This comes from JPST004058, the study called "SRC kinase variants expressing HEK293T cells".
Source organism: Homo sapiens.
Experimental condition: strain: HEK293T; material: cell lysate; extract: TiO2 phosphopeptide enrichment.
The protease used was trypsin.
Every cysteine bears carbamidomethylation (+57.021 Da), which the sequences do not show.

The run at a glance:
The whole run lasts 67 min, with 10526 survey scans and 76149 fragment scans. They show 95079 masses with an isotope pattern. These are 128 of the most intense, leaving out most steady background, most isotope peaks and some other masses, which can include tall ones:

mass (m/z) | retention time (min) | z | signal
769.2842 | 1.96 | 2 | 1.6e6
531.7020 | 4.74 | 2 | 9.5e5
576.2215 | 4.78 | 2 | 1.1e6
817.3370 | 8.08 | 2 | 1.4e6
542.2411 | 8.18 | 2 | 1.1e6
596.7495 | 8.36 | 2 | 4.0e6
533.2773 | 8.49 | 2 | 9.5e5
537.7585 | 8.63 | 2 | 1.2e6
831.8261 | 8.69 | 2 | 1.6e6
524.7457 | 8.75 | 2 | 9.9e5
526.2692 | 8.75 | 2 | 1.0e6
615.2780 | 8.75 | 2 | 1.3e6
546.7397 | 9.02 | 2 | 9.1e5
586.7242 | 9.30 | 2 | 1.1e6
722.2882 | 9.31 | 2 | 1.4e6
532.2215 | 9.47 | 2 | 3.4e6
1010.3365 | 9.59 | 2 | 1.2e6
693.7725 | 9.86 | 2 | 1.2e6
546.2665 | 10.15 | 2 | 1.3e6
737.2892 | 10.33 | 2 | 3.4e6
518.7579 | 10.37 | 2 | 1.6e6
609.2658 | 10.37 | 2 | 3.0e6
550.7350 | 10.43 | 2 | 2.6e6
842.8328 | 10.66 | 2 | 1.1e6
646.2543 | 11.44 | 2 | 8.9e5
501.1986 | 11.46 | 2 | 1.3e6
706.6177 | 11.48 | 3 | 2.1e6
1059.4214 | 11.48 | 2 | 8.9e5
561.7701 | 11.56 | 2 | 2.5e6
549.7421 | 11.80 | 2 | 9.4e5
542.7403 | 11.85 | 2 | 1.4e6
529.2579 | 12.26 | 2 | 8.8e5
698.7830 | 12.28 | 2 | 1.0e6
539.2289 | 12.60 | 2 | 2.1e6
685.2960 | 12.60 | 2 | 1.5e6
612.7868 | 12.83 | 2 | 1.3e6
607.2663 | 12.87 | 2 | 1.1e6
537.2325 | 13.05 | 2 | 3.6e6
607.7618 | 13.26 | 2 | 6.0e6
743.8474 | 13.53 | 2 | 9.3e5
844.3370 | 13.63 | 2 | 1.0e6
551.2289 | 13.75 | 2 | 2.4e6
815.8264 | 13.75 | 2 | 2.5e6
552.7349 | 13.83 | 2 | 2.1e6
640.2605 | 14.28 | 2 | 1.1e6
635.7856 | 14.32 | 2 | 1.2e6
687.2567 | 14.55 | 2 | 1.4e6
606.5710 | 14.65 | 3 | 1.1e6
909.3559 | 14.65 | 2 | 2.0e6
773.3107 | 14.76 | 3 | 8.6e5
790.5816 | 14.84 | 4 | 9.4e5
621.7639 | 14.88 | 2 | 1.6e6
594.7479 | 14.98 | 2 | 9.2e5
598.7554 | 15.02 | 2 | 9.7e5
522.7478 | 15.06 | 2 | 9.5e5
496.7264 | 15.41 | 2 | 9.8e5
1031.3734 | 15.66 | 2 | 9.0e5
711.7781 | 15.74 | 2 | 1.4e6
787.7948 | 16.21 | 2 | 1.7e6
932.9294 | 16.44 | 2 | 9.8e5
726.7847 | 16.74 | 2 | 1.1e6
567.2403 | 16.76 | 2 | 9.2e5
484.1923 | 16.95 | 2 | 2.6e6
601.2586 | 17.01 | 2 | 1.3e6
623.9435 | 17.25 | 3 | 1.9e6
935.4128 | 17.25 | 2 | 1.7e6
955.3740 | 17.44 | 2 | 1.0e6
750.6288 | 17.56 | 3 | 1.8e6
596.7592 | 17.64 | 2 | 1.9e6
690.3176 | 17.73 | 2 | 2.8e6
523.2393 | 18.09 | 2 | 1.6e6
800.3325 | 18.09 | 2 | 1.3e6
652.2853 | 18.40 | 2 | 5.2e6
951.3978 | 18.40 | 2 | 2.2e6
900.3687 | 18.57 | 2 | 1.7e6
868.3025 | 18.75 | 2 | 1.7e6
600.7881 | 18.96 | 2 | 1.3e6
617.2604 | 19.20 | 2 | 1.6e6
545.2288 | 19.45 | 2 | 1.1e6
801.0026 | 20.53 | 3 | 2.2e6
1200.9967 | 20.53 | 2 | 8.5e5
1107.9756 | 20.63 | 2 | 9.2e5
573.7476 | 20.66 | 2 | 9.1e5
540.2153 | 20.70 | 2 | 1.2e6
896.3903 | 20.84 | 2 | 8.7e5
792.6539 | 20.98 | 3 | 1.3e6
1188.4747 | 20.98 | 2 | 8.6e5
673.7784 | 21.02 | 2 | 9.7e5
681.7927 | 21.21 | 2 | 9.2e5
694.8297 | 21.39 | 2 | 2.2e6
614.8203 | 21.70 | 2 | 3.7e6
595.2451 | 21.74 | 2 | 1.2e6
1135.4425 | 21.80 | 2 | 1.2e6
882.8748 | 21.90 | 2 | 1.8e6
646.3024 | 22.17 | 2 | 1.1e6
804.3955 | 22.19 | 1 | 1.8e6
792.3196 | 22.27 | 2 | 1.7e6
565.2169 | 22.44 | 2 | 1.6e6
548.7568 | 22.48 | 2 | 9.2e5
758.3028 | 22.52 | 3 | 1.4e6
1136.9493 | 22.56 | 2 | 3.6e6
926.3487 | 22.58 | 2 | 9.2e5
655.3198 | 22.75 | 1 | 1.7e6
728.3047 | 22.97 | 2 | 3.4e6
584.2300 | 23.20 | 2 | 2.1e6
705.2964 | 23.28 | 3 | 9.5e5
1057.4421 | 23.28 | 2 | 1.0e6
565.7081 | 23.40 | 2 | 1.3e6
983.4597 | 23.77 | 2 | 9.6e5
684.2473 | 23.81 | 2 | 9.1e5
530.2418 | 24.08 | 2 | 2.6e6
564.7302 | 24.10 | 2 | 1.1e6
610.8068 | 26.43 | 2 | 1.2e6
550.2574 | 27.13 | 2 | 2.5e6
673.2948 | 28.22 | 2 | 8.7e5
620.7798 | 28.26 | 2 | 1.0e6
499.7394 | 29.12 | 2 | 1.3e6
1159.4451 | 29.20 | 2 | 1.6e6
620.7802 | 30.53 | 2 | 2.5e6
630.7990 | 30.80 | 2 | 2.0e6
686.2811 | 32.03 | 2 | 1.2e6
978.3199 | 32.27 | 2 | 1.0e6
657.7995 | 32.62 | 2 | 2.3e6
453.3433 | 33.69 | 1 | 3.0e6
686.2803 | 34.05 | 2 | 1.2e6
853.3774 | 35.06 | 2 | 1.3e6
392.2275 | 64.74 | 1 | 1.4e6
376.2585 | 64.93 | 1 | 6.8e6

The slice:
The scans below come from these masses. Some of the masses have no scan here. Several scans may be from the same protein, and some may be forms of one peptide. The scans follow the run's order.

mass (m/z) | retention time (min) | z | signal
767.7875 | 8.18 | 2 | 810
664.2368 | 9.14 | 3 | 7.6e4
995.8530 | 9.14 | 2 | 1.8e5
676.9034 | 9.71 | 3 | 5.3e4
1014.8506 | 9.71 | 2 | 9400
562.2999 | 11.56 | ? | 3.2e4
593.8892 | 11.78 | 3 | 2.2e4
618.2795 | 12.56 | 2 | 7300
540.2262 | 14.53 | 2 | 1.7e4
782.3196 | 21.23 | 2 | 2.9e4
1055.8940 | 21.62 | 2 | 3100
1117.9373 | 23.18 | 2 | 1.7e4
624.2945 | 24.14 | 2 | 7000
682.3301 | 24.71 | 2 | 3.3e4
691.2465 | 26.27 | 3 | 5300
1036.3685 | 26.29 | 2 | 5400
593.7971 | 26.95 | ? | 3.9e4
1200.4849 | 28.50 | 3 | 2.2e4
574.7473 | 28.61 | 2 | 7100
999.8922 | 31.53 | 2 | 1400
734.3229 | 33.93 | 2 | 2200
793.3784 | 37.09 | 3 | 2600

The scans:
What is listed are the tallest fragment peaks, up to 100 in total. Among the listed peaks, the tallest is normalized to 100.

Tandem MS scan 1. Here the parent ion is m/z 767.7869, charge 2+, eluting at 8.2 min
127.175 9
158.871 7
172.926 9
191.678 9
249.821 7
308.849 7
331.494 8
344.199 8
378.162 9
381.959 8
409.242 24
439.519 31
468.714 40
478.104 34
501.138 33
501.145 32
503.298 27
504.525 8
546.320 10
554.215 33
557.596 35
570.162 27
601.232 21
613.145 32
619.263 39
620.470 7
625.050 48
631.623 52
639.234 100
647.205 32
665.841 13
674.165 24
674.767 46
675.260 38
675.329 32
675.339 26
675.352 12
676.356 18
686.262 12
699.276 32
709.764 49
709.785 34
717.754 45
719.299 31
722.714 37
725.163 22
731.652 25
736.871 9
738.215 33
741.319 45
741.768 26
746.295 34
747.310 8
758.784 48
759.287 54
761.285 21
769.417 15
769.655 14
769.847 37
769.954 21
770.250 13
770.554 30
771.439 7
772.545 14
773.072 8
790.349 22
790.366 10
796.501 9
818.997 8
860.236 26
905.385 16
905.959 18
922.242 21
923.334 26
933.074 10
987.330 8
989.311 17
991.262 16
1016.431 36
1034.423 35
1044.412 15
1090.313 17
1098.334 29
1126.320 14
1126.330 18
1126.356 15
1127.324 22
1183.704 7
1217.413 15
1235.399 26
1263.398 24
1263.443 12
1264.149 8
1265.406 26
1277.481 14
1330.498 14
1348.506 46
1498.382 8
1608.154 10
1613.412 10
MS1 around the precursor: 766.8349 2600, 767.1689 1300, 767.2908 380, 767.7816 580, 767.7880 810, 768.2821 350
Ranking:
#1 GEAY[Phospho]EDDEHHPR (confidence 0.99)
Marked peaks: 675.33 = y5+, 790.37 = y6+, 905.39 = y7+, 1034.42 = y8+, 1277.48 = y9+, 639.23 = y9++, 1348.51 = y10+, 501.14 = b4+, 860.24 = b7+, 1126.33 = b9+, 1263.40 = b10+, 1016.43 = y8-H2O+, 1330.50 = y10-H2O+, 1235.40 = a10+, 758.78 = precursor-H2O++, 759.29 = precursor-H2O++ M+1, 1127.32 = b9+ M+1

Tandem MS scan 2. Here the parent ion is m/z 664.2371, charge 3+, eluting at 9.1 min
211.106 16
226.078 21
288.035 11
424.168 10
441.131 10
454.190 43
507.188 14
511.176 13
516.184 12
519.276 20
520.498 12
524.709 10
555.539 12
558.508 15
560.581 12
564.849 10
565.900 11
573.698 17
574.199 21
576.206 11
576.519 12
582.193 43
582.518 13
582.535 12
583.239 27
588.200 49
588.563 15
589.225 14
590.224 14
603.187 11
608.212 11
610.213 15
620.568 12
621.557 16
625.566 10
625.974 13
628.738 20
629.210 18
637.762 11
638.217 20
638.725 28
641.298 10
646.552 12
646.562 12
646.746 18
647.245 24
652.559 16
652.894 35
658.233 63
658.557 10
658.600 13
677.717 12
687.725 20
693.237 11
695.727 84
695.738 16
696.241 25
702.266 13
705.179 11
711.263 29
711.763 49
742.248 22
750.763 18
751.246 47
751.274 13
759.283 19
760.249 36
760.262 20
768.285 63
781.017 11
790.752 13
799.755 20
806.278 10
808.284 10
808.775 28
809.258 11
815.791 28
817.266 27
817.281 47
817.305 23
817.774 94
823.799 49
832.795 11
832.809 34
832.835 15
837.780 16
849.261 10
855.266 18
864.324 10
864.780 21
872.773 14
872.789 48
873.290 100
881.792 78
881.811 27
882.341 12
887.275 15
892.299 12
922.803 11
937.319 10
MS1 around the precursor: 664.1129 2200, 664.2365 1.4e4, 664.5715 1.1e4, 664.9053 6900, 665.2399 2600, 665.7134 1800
Ranking:
#1 EVENEDEDDDDS[Phospho]DKEK (confidence 0.99)
Marked peaks: 519.28 = y4+, 516.18 = y8++, 573.70 = y9++, 638.22 = y10++, 695.73 = y11++, 760.25 = y12++, 817.27 = y13++, 881.79 = y14++, 588.20 = y14+++, 922.80 = b15++, 524.71 = y9-H3PO4++, 589.23 = y10-H3PO4++, 629.21 = y10-H2O++, 646.75 = y11-H3PO4++, 711.26 = y12-H3PO4++, 751.25 = y12-H2O++, 768.29 = y13-H3PO4++, 808.28 = y13-H2O++, 808.78 = y13-NH3++, 832.81 = y14-H3PO4++, 872.79 = y14-H2O++, 873.29 = y14-NH3++, 882.34 = y15-H3PO4++, 211.11 = b2-H2O+, 454.19 = b4-H2O+, 583.24 = b5-H2O+, 849.26 = b14-H2O++, 658.23 = precursor-H2O+++, 658.56 = precursor-NH3+++, 574.20 = y9++ M+1, 638.73 = y10++ M+1, 647.25 = y11-H3PO4++ M+1, 711.76 = y12-H3PO4++ M+1

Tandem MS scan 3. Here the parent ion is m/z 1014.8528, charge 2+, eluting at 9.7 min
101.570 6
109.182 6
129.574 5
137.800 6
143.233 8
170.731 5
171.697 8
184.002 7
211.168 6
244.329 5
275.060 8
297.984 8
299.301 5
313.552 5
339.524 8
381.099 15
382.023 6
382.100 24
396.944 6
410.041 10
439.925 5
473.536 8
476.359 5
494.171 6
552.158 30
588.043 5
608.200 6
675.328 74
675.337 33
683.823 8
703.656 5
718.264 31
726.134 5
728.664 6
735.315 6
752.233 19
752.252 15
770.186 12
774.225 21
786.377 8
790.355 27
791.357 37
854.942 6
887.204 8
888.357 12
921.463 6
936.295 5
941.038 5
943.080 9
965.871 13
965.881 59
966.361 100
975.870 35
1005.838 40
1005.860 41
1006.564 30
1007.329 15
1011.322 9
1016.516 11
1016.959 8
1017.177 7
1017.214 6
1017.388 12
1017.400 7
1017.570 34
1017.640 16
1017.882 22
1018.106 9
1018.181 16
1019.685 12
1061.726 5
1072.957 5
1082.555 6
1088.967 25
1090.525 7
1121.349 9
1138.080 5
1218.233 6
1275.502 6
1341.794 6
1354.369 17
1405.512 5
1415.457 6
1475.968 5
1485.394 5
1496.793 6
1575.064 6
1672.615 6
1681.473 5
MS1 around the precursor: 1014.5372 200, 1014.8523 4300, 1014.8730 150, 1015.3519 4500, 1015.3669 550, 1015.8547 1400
Against scan 1, the neutral mass is about 494.13 Da heavier. Recurring here: scan 1's y5+ and y6+. Shifted by that mass: that scan's b7+ to 1354.37 (b10+ here).
Ranking:
#1 HY[Phospho]NGEAY[Phospho]EDDEHHPR (confidence 0.90)
Marked peaks: 675.33 = y5+, 790.36 = y6+, 381.10 = b2+, 552.16 = b4+, 752.23 = b6+, 1354.37 = b10+, 888.36 = y7-NH3+, 1017.40 = y8-NH3+, 965.87 = precursor-H3PO4++, 1005.84 = precursor-H2O++

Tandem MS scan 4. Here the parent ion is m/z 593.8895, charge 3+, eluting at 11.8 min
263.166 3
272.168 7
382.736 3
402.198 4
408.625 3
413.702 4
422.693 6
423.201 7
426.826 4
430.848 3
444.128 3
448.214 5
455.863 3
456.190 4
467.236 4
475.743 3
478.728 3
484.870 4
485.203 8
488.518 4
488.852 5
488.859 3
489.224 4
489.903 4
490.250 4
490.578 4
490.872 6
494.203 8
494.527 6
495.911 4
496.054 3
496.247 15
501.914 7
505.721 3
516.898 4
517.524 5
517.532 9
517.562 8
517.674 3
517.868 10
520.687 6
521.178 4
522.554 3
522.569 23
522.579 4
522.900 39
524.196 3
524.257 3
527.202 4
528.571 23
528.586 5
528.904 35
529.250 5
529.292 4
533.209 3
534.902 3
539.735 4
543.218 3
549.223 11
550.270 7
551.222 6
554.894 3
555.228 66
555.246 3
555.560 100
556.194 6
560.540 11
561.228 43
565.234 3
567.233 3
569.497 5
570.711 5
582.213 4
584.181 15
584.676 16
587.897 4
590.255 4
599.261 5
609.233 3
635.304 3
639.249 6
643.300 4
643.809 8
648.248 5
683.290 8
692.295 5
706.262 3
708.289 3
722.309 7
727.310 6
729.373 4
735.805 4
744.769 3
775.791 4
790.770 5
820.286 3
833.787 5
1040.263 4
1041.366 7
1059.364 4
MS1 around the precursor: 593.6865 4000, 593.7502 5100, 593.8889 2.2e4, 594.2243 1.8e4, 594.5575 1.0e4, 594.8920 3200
Ranking: not identified

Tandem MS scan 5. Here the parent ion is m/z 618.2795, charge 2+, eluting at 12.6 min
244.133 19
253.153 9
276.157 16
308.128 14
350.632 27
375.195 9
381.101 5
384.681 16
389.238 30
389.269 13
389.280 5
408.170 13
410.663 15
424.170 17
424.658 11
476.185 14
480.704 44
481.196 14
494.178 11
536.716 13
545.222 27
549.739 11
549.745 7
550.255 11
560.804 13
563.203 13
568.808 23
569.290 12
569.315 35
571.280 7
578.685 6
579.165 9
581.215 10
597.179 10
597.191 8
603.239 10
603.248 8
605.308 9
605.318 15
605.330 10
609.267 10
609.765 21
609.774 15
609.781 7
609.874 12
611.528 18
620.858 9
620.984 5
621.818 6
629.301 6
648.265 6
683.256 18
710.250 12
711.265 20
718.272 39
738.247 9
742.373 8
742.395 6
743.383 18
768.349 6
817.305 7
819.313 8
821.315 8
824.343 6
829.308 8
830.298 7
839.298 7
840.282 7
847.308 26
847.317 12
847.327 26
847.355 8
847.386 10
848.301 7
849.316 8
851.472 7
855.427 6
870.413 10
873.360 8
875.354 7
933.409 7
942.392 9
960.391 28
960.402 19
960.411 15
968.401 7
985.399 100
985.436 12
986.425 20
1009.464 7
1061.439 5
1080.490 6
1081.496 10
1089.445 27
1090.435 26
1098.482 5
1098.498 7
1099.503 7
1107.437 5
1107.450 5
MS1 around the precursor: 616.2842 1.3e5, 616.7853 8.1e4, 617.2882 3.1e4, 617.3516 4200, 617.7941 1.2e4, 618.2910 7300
Ranking:
#1 HIY[Phospho]HSELEK (confidence 0.99)
Marked peaks: 276.16 = y2+, 389.24 = y3+, 605.32 = y5+, 742.37 = y6+, 985.40 = y7+, 1098.48 = y8+, 549.75 = y8++, 494.18 = b3+, 718.27 = b5+, 847.32 = b6+, 960.40 = b7+, 480.70 = b7++, 1089.45 = b8+, 545.22 = b8++, 1080.49 = y8-H2O+, 350.63 = b5-H2O++, 829.31 = b6-H2O+, 942.39 = b7-H2O+, 1061.44 = a8+, 569.29 = precursor-H3PO4++, 609.27 = precursor-H2O++, 609.77 = precursor-NH3++, 581.22 = internal-IY[Phospho]HS, 609.77 = precursor-H2O++ M+1

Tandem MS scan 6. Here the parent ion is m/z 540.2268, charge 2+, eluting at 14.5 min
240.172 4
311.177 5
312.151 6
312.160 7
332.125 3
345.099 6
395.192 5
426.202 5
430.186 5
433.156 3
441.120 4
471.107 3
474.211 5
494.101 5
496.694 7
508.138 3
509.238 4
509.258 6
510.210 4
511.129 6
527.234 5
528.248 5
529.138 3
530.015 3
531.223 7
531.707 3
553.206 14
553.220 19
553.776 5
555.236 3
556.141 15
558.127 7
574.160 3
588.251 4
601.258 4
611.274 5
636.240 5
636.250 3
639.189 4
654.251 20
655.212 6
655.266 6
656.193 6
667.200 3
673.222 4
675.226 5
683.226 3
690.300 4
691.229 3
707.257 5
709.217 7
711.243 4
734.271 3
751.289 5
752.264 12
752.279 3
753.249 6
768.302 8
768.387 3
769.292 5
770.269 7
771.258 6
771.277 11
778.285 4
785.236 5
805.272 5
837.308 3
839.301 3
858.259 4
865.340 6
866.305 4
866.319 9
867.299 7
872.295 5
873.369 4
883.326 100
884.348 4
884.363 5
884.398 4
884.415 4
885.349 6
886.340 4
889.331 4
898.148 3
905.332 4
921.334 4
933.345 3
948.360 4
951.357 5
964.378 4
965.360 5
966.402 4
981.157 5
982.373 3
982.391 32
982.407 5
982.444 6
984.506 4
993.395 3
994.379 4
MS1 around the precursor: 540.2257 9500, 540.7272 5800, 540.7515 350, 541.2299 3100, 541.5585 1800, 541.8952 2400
Ranking:
#1 PVDNTY[Phospho]YK (confidence 0.95)
Marked peaks: 553.21 = y3+, 654.25 = y4+, 768.30 = y5+, 883.33 = y6+, 982.39 = y7+, 312.15 = b3+, 426.20 = b4+, 770.27 = b6+, 933.35 = b7+, 636.24 = y4-H2O+, 866.31 = y6-NH3+, 433.16 = y6-H2O++, 964.38 = y7-H2O+, 965.36 = y7-NH3+, 509.24 = b5-H2O+, 510.21 = b5-NH3+, 752.26 = b6-H2O+, 753.25 = b6-NH3+, 531.22 = precursor-H2O++, 531.71 = precursor-NH3++

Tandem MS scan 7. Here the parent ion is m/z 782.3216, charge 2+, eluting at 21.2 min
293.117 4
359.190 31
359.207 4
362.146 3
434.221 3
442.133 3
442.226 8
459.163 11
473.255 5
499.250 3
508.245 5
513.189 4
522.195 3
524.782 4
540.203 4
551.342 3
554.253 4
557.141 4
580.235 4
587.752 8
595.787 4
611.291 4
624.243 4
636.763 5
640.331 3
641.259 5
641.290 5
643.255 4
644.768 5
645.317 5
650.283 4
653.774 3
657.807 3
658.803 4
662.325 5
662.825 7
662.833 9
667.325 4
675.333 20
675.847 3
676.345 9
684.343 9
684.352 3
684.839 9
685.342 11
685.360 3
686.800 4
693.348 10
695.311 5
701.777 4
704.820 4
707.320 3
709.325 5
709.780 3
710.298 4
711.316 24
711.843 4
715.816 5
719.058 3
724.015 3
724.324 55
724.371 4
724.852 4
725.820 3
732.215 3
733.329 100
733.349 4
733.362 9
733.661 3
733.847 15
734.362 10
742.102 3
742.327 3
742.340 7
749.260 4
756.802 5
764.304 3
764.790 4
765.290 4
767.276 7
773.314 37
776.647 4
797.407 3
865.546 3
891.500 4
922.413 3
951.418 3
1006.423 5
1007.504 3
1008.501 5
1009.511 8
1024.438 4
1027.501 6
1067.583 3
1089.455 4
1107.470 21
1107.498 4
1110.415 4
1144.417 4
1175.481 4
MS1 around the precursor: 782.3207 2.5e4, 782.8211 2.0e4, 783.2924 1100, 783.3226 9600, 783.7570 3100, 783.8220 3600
Ranking:
#1 SGMNS[Phospho]PLRTT[Phospho]PDK (confidence 0.95)
Marked peaks: 359.19 = y3+, 540.20 = y4+, 641.26 = y5+, 1007.50 = y8+, 587.75 = y9++, 644.77 = y10++, 710.30 = y11++, 557.14 = b5+, 767.28 = b7+, 1024.44 = b9+, 442.23 = y4-H3PO4+, 522.20 = y4-H2O+, 595.79 = y10-H3PO4++, 701.78 = y11-NH3++, 459.16 = b5-H3PO4+, 749.26 = b7-H2O+, 1006.42 = b9-H2O+, 1107.47 = b10-H3PO4+, 733.33 = precursor-H3PO4++, 773.31 = precursor-H2O++

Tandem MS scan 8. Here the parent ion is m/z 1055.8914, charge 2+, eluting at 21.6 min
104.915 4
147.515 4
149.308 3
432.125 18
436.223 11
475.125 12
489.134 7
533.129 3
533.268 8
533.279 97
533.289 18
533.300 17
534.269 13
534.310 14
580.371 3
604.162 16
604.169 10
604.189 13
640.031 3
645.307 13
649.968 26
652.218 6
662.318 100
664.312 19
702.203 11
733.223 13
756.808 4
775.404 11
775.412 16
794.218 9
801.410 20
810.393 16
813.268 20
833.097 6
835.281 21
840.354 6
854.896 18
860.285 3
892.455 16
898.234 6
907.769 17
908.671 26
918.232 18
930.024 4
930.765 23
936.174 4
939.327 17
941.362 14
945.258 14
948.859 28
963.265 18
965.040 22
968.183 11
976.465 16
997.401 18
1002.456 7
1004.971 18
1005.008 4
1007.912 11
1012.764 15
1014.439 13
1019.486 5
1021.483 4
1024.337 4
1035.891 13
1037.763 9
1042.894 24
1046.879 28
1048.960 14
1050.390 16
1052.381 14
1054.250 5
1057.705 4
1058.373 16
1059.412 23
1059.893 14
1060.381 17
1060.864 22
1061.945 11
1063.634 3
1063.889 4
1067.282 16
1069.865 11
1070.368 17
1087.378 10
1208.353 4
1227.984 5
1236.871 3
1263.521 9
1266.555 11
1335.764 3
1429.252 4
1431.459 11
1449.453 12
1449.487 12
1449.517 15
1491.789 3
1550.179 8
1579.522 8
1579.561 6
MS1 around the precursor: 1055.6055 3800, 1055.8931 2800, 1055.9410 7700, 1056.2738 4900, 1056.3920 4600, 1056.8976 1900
Ranking:
#1 DDEDEDEDEDEIEPAAM[Oxidation]K (confidence 0.99)
Marked peaks: 436.22 = y4+, 533.28 = y5+, 662.32 = y6+, 775.40 = y7+, 1019.49 = y9+, 1263.52 = y11+, 475.13 = b4+, 604.17 = b5+, 963.27 = b8+, 1449.45 = b12+, 1002.46 = y9-NH3+, 945.26 = b8-H2O+, 1431.46 = b12-H2O+, 1046.88 = precursor-H2O++

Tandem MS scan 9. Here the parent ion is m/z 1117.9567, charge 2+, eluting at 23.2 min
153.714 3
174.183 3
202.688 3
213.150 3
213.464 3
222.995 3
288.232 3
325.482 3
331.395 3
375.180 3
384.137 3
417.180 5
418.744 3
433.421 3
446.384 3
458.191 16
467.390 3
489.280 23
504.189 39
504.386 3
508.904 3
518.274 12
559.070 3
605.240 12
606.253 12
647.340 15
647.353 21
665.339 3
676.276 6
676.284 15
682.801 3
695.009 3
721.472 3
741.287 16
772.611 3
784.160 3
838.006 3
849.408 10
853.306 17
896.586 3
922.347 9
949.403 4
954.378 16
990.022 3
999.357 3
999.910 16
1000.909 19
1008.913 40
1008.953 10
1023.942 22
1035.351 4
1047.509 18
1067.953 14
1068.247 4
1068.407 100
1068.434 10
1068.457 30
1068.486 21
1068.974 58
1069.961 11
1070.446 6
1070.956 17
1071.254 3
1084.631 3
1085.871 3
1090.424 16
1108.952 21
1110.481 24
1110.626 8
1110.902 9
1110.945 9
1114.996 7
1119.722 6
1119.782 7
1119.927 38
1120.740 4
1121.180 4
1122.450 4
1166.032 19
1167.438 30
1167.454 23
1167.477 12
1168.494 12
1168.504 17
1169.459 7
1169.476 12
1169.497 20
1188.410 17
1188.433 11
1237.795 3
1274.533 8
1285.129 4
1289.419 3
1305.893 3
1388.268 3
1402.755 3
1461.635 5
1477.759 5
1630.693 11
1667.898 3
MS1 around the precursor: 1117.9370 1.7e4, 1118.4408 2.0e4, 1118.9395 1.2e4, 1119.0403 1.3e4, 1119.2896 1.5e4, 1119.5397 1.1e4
Ranking:
#1 MSPMGTASGSNS[Phospho]PTSDSASVQR (confidence 0.60)
#2 MSPMGTASGS[Phospho]NSPTSDSASVQR (confidence 0.15)
#3 MSPMGTAS[Phospho]GSNSPTSDSASVQR (confidence 0.15)
Marked peaks under the best match: 489.28 = y4+, 647.35 = y6+, 849.41 = y8+, 1047.51 = y10+, 1630.69 = y16+, 1008.91 = y20++, 504.19 = b5+, 605.24 = b6+, 676.28 = b7+, 1188.41 = b12+, 1461.64 = y15-H3PO4+, 999.91 = y20-H2O++, 1090.42 = b12-H3PO4+, 1068.97 = precursor-H3PO4++, 1108.95 = precursor-H2O++

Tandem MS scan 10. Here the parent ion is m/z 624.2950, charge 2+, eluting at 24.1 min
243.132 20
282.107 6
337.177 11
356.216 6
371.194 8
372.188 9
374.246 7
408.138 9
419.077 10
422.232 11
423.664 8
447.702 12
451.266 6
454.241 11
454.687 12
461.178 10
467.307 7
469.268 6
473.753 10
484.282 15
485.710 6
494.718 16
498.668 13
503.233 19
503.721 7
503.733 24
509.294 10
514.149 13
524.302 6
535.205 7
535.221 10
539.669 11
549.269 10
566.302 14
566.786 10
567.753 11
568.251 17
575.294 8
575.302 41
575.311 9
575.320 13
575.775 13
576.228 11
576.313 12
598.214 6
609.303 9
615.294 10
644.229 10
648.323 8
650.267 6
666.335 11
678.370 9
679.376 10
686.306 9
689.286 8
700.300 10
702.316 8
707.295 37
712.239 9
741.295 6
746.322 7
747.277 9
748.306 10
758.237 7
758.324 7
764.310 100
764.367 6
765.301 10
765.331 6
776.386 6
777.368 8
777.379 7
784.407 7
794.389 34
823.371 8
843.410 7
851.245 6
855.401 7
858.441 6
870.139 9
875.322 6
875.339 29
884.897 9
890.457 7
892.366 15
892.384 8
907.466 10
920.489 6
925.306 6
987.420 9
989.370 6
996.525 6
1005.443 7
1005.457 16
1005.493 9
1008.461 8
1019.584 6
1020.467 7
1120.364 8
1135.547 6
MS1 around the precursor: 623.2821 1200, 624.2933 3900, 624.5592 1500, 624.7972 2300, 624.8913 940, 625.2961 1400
Ranking:
#1 LELQGPRGS[Phospho]PN (confidence 0.98)
Marked peaks: 707.30 = y6+, 764.31 = y7+, 892.37 = y8+, 1005.46 = y9+, 503.23 = y9++, 567.75 = y10++, 243.13 = b2+, 356.22 = b3+, 484.28 = b4+, 609.30 = y6-H3PO4+, 689.29 = y6-H2O+, 666.34 = y7-H3PO4+, 747.28 = y7-NH3+, 794.39 = y8-H3PO4+, 875.34 = y8-NH3+, 907.47 = y9-H3PO4+, 454.24 = y9-H3PO4++, 494.72 = y9-NH3++, 920.49 = b9-H3PO4+, 549.27 = b10-H2O++, 575.30 = precursor-H3PO4++, 615.29 = precursor-H2O++, 371.19 = internal-ELQ

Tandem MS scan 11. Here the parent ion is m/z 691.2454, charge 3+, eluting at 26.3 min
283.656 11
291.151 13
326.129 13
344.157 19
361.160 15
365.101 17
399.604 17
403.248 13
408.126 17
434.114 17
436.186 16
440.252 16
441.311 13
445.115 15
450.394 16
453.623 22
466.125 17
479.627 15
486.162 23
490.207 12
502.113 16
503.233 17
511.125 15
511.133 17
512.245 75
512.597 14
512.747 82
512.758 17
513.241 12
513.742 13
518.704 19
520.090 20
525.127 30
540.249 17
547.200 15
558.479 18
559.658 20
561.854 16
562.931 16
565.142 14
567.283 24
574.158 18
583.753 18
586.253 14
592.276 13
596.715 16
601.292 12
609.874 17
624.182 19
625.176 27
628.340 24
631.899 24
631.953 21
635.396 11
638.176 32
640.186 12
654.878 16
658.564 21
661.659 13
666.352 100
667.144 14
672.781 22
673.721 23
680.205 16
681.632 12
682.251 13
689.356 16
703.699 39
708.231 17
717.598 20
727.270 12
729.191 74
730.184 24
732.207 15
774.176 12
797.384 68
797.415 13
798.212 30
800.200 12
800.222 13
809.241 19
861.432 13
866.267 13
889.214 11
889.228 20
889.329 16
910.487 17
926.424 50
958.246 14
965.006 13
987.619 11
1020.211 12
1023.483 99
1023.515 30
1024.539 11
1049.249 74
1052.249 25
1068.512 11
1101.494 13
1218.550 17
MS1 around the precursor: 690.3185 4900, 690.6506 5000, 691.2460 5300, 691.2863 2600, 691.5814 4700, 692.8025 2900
Ranking:
#1 GHMCY[Phospho]CCPEMVEYQK (confidence 0.99)
Marked peaks: 567.28 = y4+, 666.35 = y5+, 797.38 = y6+, 926.42 = y7+, 1023.48 = y8+, 512.25 = y8++, 326.13 = b3+, 486.16 = b4+, 729.19 = b5+, 365.10 = b5++, 889.21 = b6+, 445.12 = b6++, 1049.25 = b7+, 525.13 = b7++, 638.18 = b9++, 703.70 = b10++, 503.23 = y8-H2O++, 583.75 = y9-NH3++, 586.25 = internal-PEMVE, 512.75 = y8++ M+1

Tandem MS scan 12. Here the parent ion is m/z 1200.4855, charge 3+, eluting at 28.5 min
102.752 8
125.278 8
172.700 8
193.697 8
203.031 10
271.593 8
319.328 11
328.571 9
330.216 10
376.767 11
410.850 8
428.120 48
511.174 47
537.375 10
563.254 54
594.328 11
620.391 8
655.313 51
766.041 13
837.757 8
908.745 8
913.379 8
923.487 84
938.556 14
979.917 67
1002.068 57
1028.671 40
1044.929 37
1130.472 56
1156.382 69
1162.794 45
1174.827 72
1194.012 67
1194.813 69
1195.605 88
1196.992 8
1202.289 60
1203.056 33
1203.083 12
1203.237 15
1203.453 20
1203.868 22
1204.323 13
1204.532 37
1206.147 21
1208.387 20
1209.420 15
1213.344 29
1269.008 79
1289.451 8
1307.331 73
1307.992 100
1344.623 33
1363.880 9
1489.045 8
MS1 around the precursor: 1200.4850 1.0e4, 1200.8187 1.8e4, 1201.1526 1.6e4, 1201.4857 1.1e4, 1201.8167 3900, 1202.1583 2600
Ranking: not identified

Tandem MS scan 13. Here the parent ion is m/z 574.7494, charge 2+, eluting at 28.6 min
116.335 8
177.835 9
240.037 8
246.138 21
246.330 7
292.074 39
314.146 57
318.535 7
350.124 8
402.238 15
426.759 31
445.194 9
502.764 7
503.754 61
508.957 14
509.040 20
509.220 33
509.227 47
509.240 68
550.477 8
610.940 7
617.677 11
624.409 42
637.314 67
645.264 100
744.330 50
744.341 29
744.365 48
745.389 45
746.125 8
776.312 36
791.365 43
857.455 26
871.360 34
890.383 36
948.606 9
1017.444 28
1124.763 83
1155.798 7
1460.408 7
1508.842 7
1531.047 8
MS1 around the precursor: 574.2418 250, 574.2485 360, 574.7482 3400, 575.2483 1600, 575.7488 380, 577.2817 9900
Ranking:
#1 MCLVY[Phospho]PASK (confidence 0.99)
Marked peaks: 402.24 = y4+, 645.26 = y5+, 744.33 = y6+, 1017.44 = y8+, 509.23 = y8++, 292.07 = b2+

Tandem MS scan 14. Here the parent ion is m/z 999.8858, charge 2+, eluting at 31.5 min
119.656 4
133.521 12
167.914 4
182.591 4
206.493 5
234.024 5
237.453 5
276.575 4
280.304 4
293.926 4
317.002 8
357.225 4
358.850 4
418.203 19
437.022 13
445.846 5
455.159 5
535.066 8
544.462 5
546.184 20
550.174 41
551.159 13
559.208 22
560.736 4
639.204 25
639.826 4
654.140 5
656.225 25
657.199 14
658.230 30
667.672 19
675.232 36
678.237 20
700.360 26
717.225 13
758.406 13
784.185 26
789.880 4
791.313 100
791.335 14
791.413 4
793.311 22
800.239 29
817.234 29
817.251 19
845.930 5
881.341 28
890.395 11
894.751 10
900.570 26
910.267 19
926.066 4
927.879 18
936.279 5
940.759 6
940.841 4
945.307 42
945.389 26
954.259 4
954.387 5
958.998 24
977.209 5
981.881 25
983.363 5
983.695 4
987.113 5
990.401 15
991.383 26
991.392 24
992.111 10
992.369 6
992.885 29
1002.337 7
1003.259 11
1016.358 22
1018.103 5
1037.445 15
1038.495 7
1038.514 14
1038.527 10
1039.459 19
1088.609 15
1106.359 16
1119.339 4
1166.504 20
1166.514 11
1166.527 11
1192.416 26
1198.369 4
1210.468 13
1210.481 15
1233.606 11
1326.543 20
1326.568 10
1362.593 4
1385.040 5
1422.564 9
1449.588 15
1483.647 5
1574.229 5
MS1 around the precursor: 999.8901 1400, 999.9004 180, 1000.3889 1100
Ranking:
#1 QNNDSDCGAFVLQY[Phospho]CK (confidence 0.90)
Marked peaks: 550.17 = y3+, 678.24 = y4+, 791.31 = y5+, 890.40 = y6+, 1037.45 = y7+, 559.21 = b5+, 1449.59 = b13+, 1422.56 = y11-H2O+, 455.16 = b4-NH3+, 656.23 = b6-H2O+, 657.20 = b6-NH3+, 817.23 = b7-NH3+, 945.31 = b9-NH3+, 991.38 = precursor-NH3++

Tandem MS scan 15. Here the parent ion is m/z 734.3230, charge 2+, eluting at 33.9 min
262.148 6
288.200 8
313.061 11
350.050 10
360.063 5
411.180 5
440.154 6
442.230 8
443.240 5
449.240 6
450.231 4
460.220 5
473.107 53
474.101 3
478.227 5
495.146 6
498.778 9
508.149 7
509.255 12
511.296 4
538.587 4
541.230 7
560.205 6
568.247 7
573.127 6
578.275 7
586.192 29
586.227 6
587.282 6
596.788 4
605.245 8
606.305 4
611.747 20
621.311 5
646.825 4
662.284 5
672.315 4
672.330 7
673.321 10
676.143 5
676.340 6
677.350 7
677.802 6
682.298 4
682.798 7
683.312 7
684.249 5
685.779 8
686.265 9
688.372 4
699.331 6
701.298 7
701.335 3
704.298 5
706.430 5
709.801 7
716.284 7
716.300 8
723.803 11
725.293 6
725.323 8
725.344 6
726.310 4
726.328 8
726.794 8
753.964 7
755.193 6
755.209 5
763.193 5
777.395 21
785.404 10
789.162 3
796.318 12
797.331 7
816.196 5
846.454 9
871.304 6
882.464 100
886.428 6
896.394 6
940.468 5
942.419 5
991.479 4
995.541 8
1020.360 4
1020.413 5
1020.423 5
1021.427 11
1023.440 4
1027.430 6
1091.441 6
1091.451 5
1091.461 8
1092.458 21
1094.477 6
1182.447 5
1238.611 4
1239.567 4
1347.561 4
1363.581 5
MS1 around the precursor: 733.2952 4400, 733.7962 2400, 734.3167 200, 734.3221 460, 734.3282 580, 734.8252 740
Ranking:
#1 NDY[Phospho]LPLYSSSTK (confidence 0.90)
Marked peaks: 509.26 = y5+, 672.32 = y6+, 785.40 = y7+, 882.46 = y8+, 995.54 = y9+, 473.11 = b3+, 586.19 = b4+, 796.32 = b6+, 725.32 = precursor-H2O++

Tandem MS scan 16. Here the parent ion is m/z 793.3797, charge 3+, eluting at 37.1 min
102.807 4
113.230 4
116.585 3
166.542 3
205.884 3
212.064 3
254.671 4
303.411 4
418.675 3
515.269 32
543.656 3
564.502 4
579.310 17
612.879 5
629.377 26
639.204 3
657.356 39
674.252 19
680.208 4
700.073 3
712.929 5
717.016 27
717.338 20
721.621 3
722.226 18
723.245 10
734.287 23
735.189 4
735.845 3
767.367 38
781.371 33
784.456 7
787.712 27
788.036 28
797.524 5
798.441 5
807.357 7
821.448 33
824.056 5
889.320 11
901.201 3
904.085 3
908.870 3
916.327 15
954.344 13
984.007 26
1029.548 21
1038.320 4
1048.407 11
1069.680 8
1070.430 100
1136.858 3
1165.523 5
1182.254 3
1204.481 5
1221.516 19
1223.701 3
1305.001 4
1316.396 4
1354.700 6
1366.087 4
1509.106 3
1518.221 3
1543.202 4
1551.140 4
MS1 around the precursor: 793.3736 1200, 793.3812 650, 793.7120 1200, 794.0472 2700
Ranking:
#1 ETTY[Phospho]YDVLGVKPNATQEELK (confidence 0.25)
#2 ETT[Phospho]YYDVLGVKPNATQEELK (confidence 0.15)
#3 ETTYY[Phospho]DVLGVKPNATQEELK (confidence 0.10)
#4 ET[Phospho]TYYDVLGVKPNATQEELK (confidence 0.05)
#5 other (confidence 0.45)
Marked peaks under the best match: 515.27 = y9++, 579.31 = y10++, 657.36 = y12++, 1221.52 = b10+, 807.36 = b14-H2O++, 787.71 = precursor-NH3+++

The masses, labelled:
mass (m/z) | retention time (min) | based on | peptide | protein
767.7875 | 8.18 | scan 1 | GEAY[Phospho]EDDEHHPR | DNAJA1
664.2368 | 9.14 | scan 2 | EVENEDEDDDDS[Phospho]DKEK | BCCIP
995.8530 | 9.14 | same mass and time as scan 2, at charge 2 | EVENEDEDDDDS[Phospho]DKEK | BCCIP
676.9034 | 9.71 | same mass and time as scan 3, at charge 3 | HY[Phospho]NGEAY[Phospho]EDDEHHPR | DNAJA1
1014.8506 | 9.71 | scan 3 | HY[Phospho]NGEAY[Phospho]EDDEHHPR | DNAJA1
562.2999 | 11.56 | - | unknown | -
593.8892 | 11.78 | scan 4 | unknown | -
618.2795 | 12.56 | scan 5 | HIY[Phospho]HSELEK | PBX2
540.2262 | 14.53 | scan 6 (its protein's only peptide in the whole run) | PVDNTY[Phospho]YK | TPX2 (rests on one peptide)
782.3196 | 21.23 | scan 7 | SGMNS[Phospho]PLRTT[Phospho]PDK | ZNF148
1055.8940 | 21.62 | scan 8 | DDEDEDEDEDEIEPAAM[Oxidation]K | NCL
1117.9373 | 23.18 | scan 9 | MSPMGTASGSNS[Phospho]PTSDSASVQR (site uncertain) | ZFAND5
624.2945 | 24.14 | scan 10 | LELQGPRGS[Phospho]PN | NCL
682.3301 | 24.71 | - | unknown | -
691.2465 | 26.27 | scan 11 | GHMCY[Phospho]CCPEMVEYQK | POGZ
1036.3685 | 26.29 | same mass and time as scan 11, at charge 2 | GHMCY[Phospho]CCPEMVEYQK | POGZ
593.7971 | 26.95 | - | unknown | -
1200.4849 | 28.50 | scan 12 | unknown | -
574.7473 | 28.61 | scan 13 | MCLVY[Phospho]PASK | CKAP5
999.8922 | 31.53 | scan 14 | QNNDSDCGAFVLQY[Phospho]CK | SENP3
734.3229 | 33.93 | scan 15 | NDY[Phospho]LPLYSSSTK | ZNF148
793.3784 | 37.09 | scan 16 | ETTY[Phospho]YDVLGVKPNATQEELK (only a guess) | DNAJA1, if the peptide is right

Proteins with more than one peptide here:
- Scans 1 and 3: 2 peptides of DnaJ homolog subfamily A member 1 (DNAJA1, P31689). These scans cover residues 375-389 of its 397 residues. Scan 16 may belong here too.
- Scans 7 and 15: 2 peptides of Zinc finger protein 148 (ZNF148, Q9UQR1). These scans cover residues 343-354 and 661-673 of its 794 residues.
- Scans 8 and 10: 2 peptides of Nucleolin (NCL, P19338). These scans cover residues 159-176 and 555-565 of its 710 residues.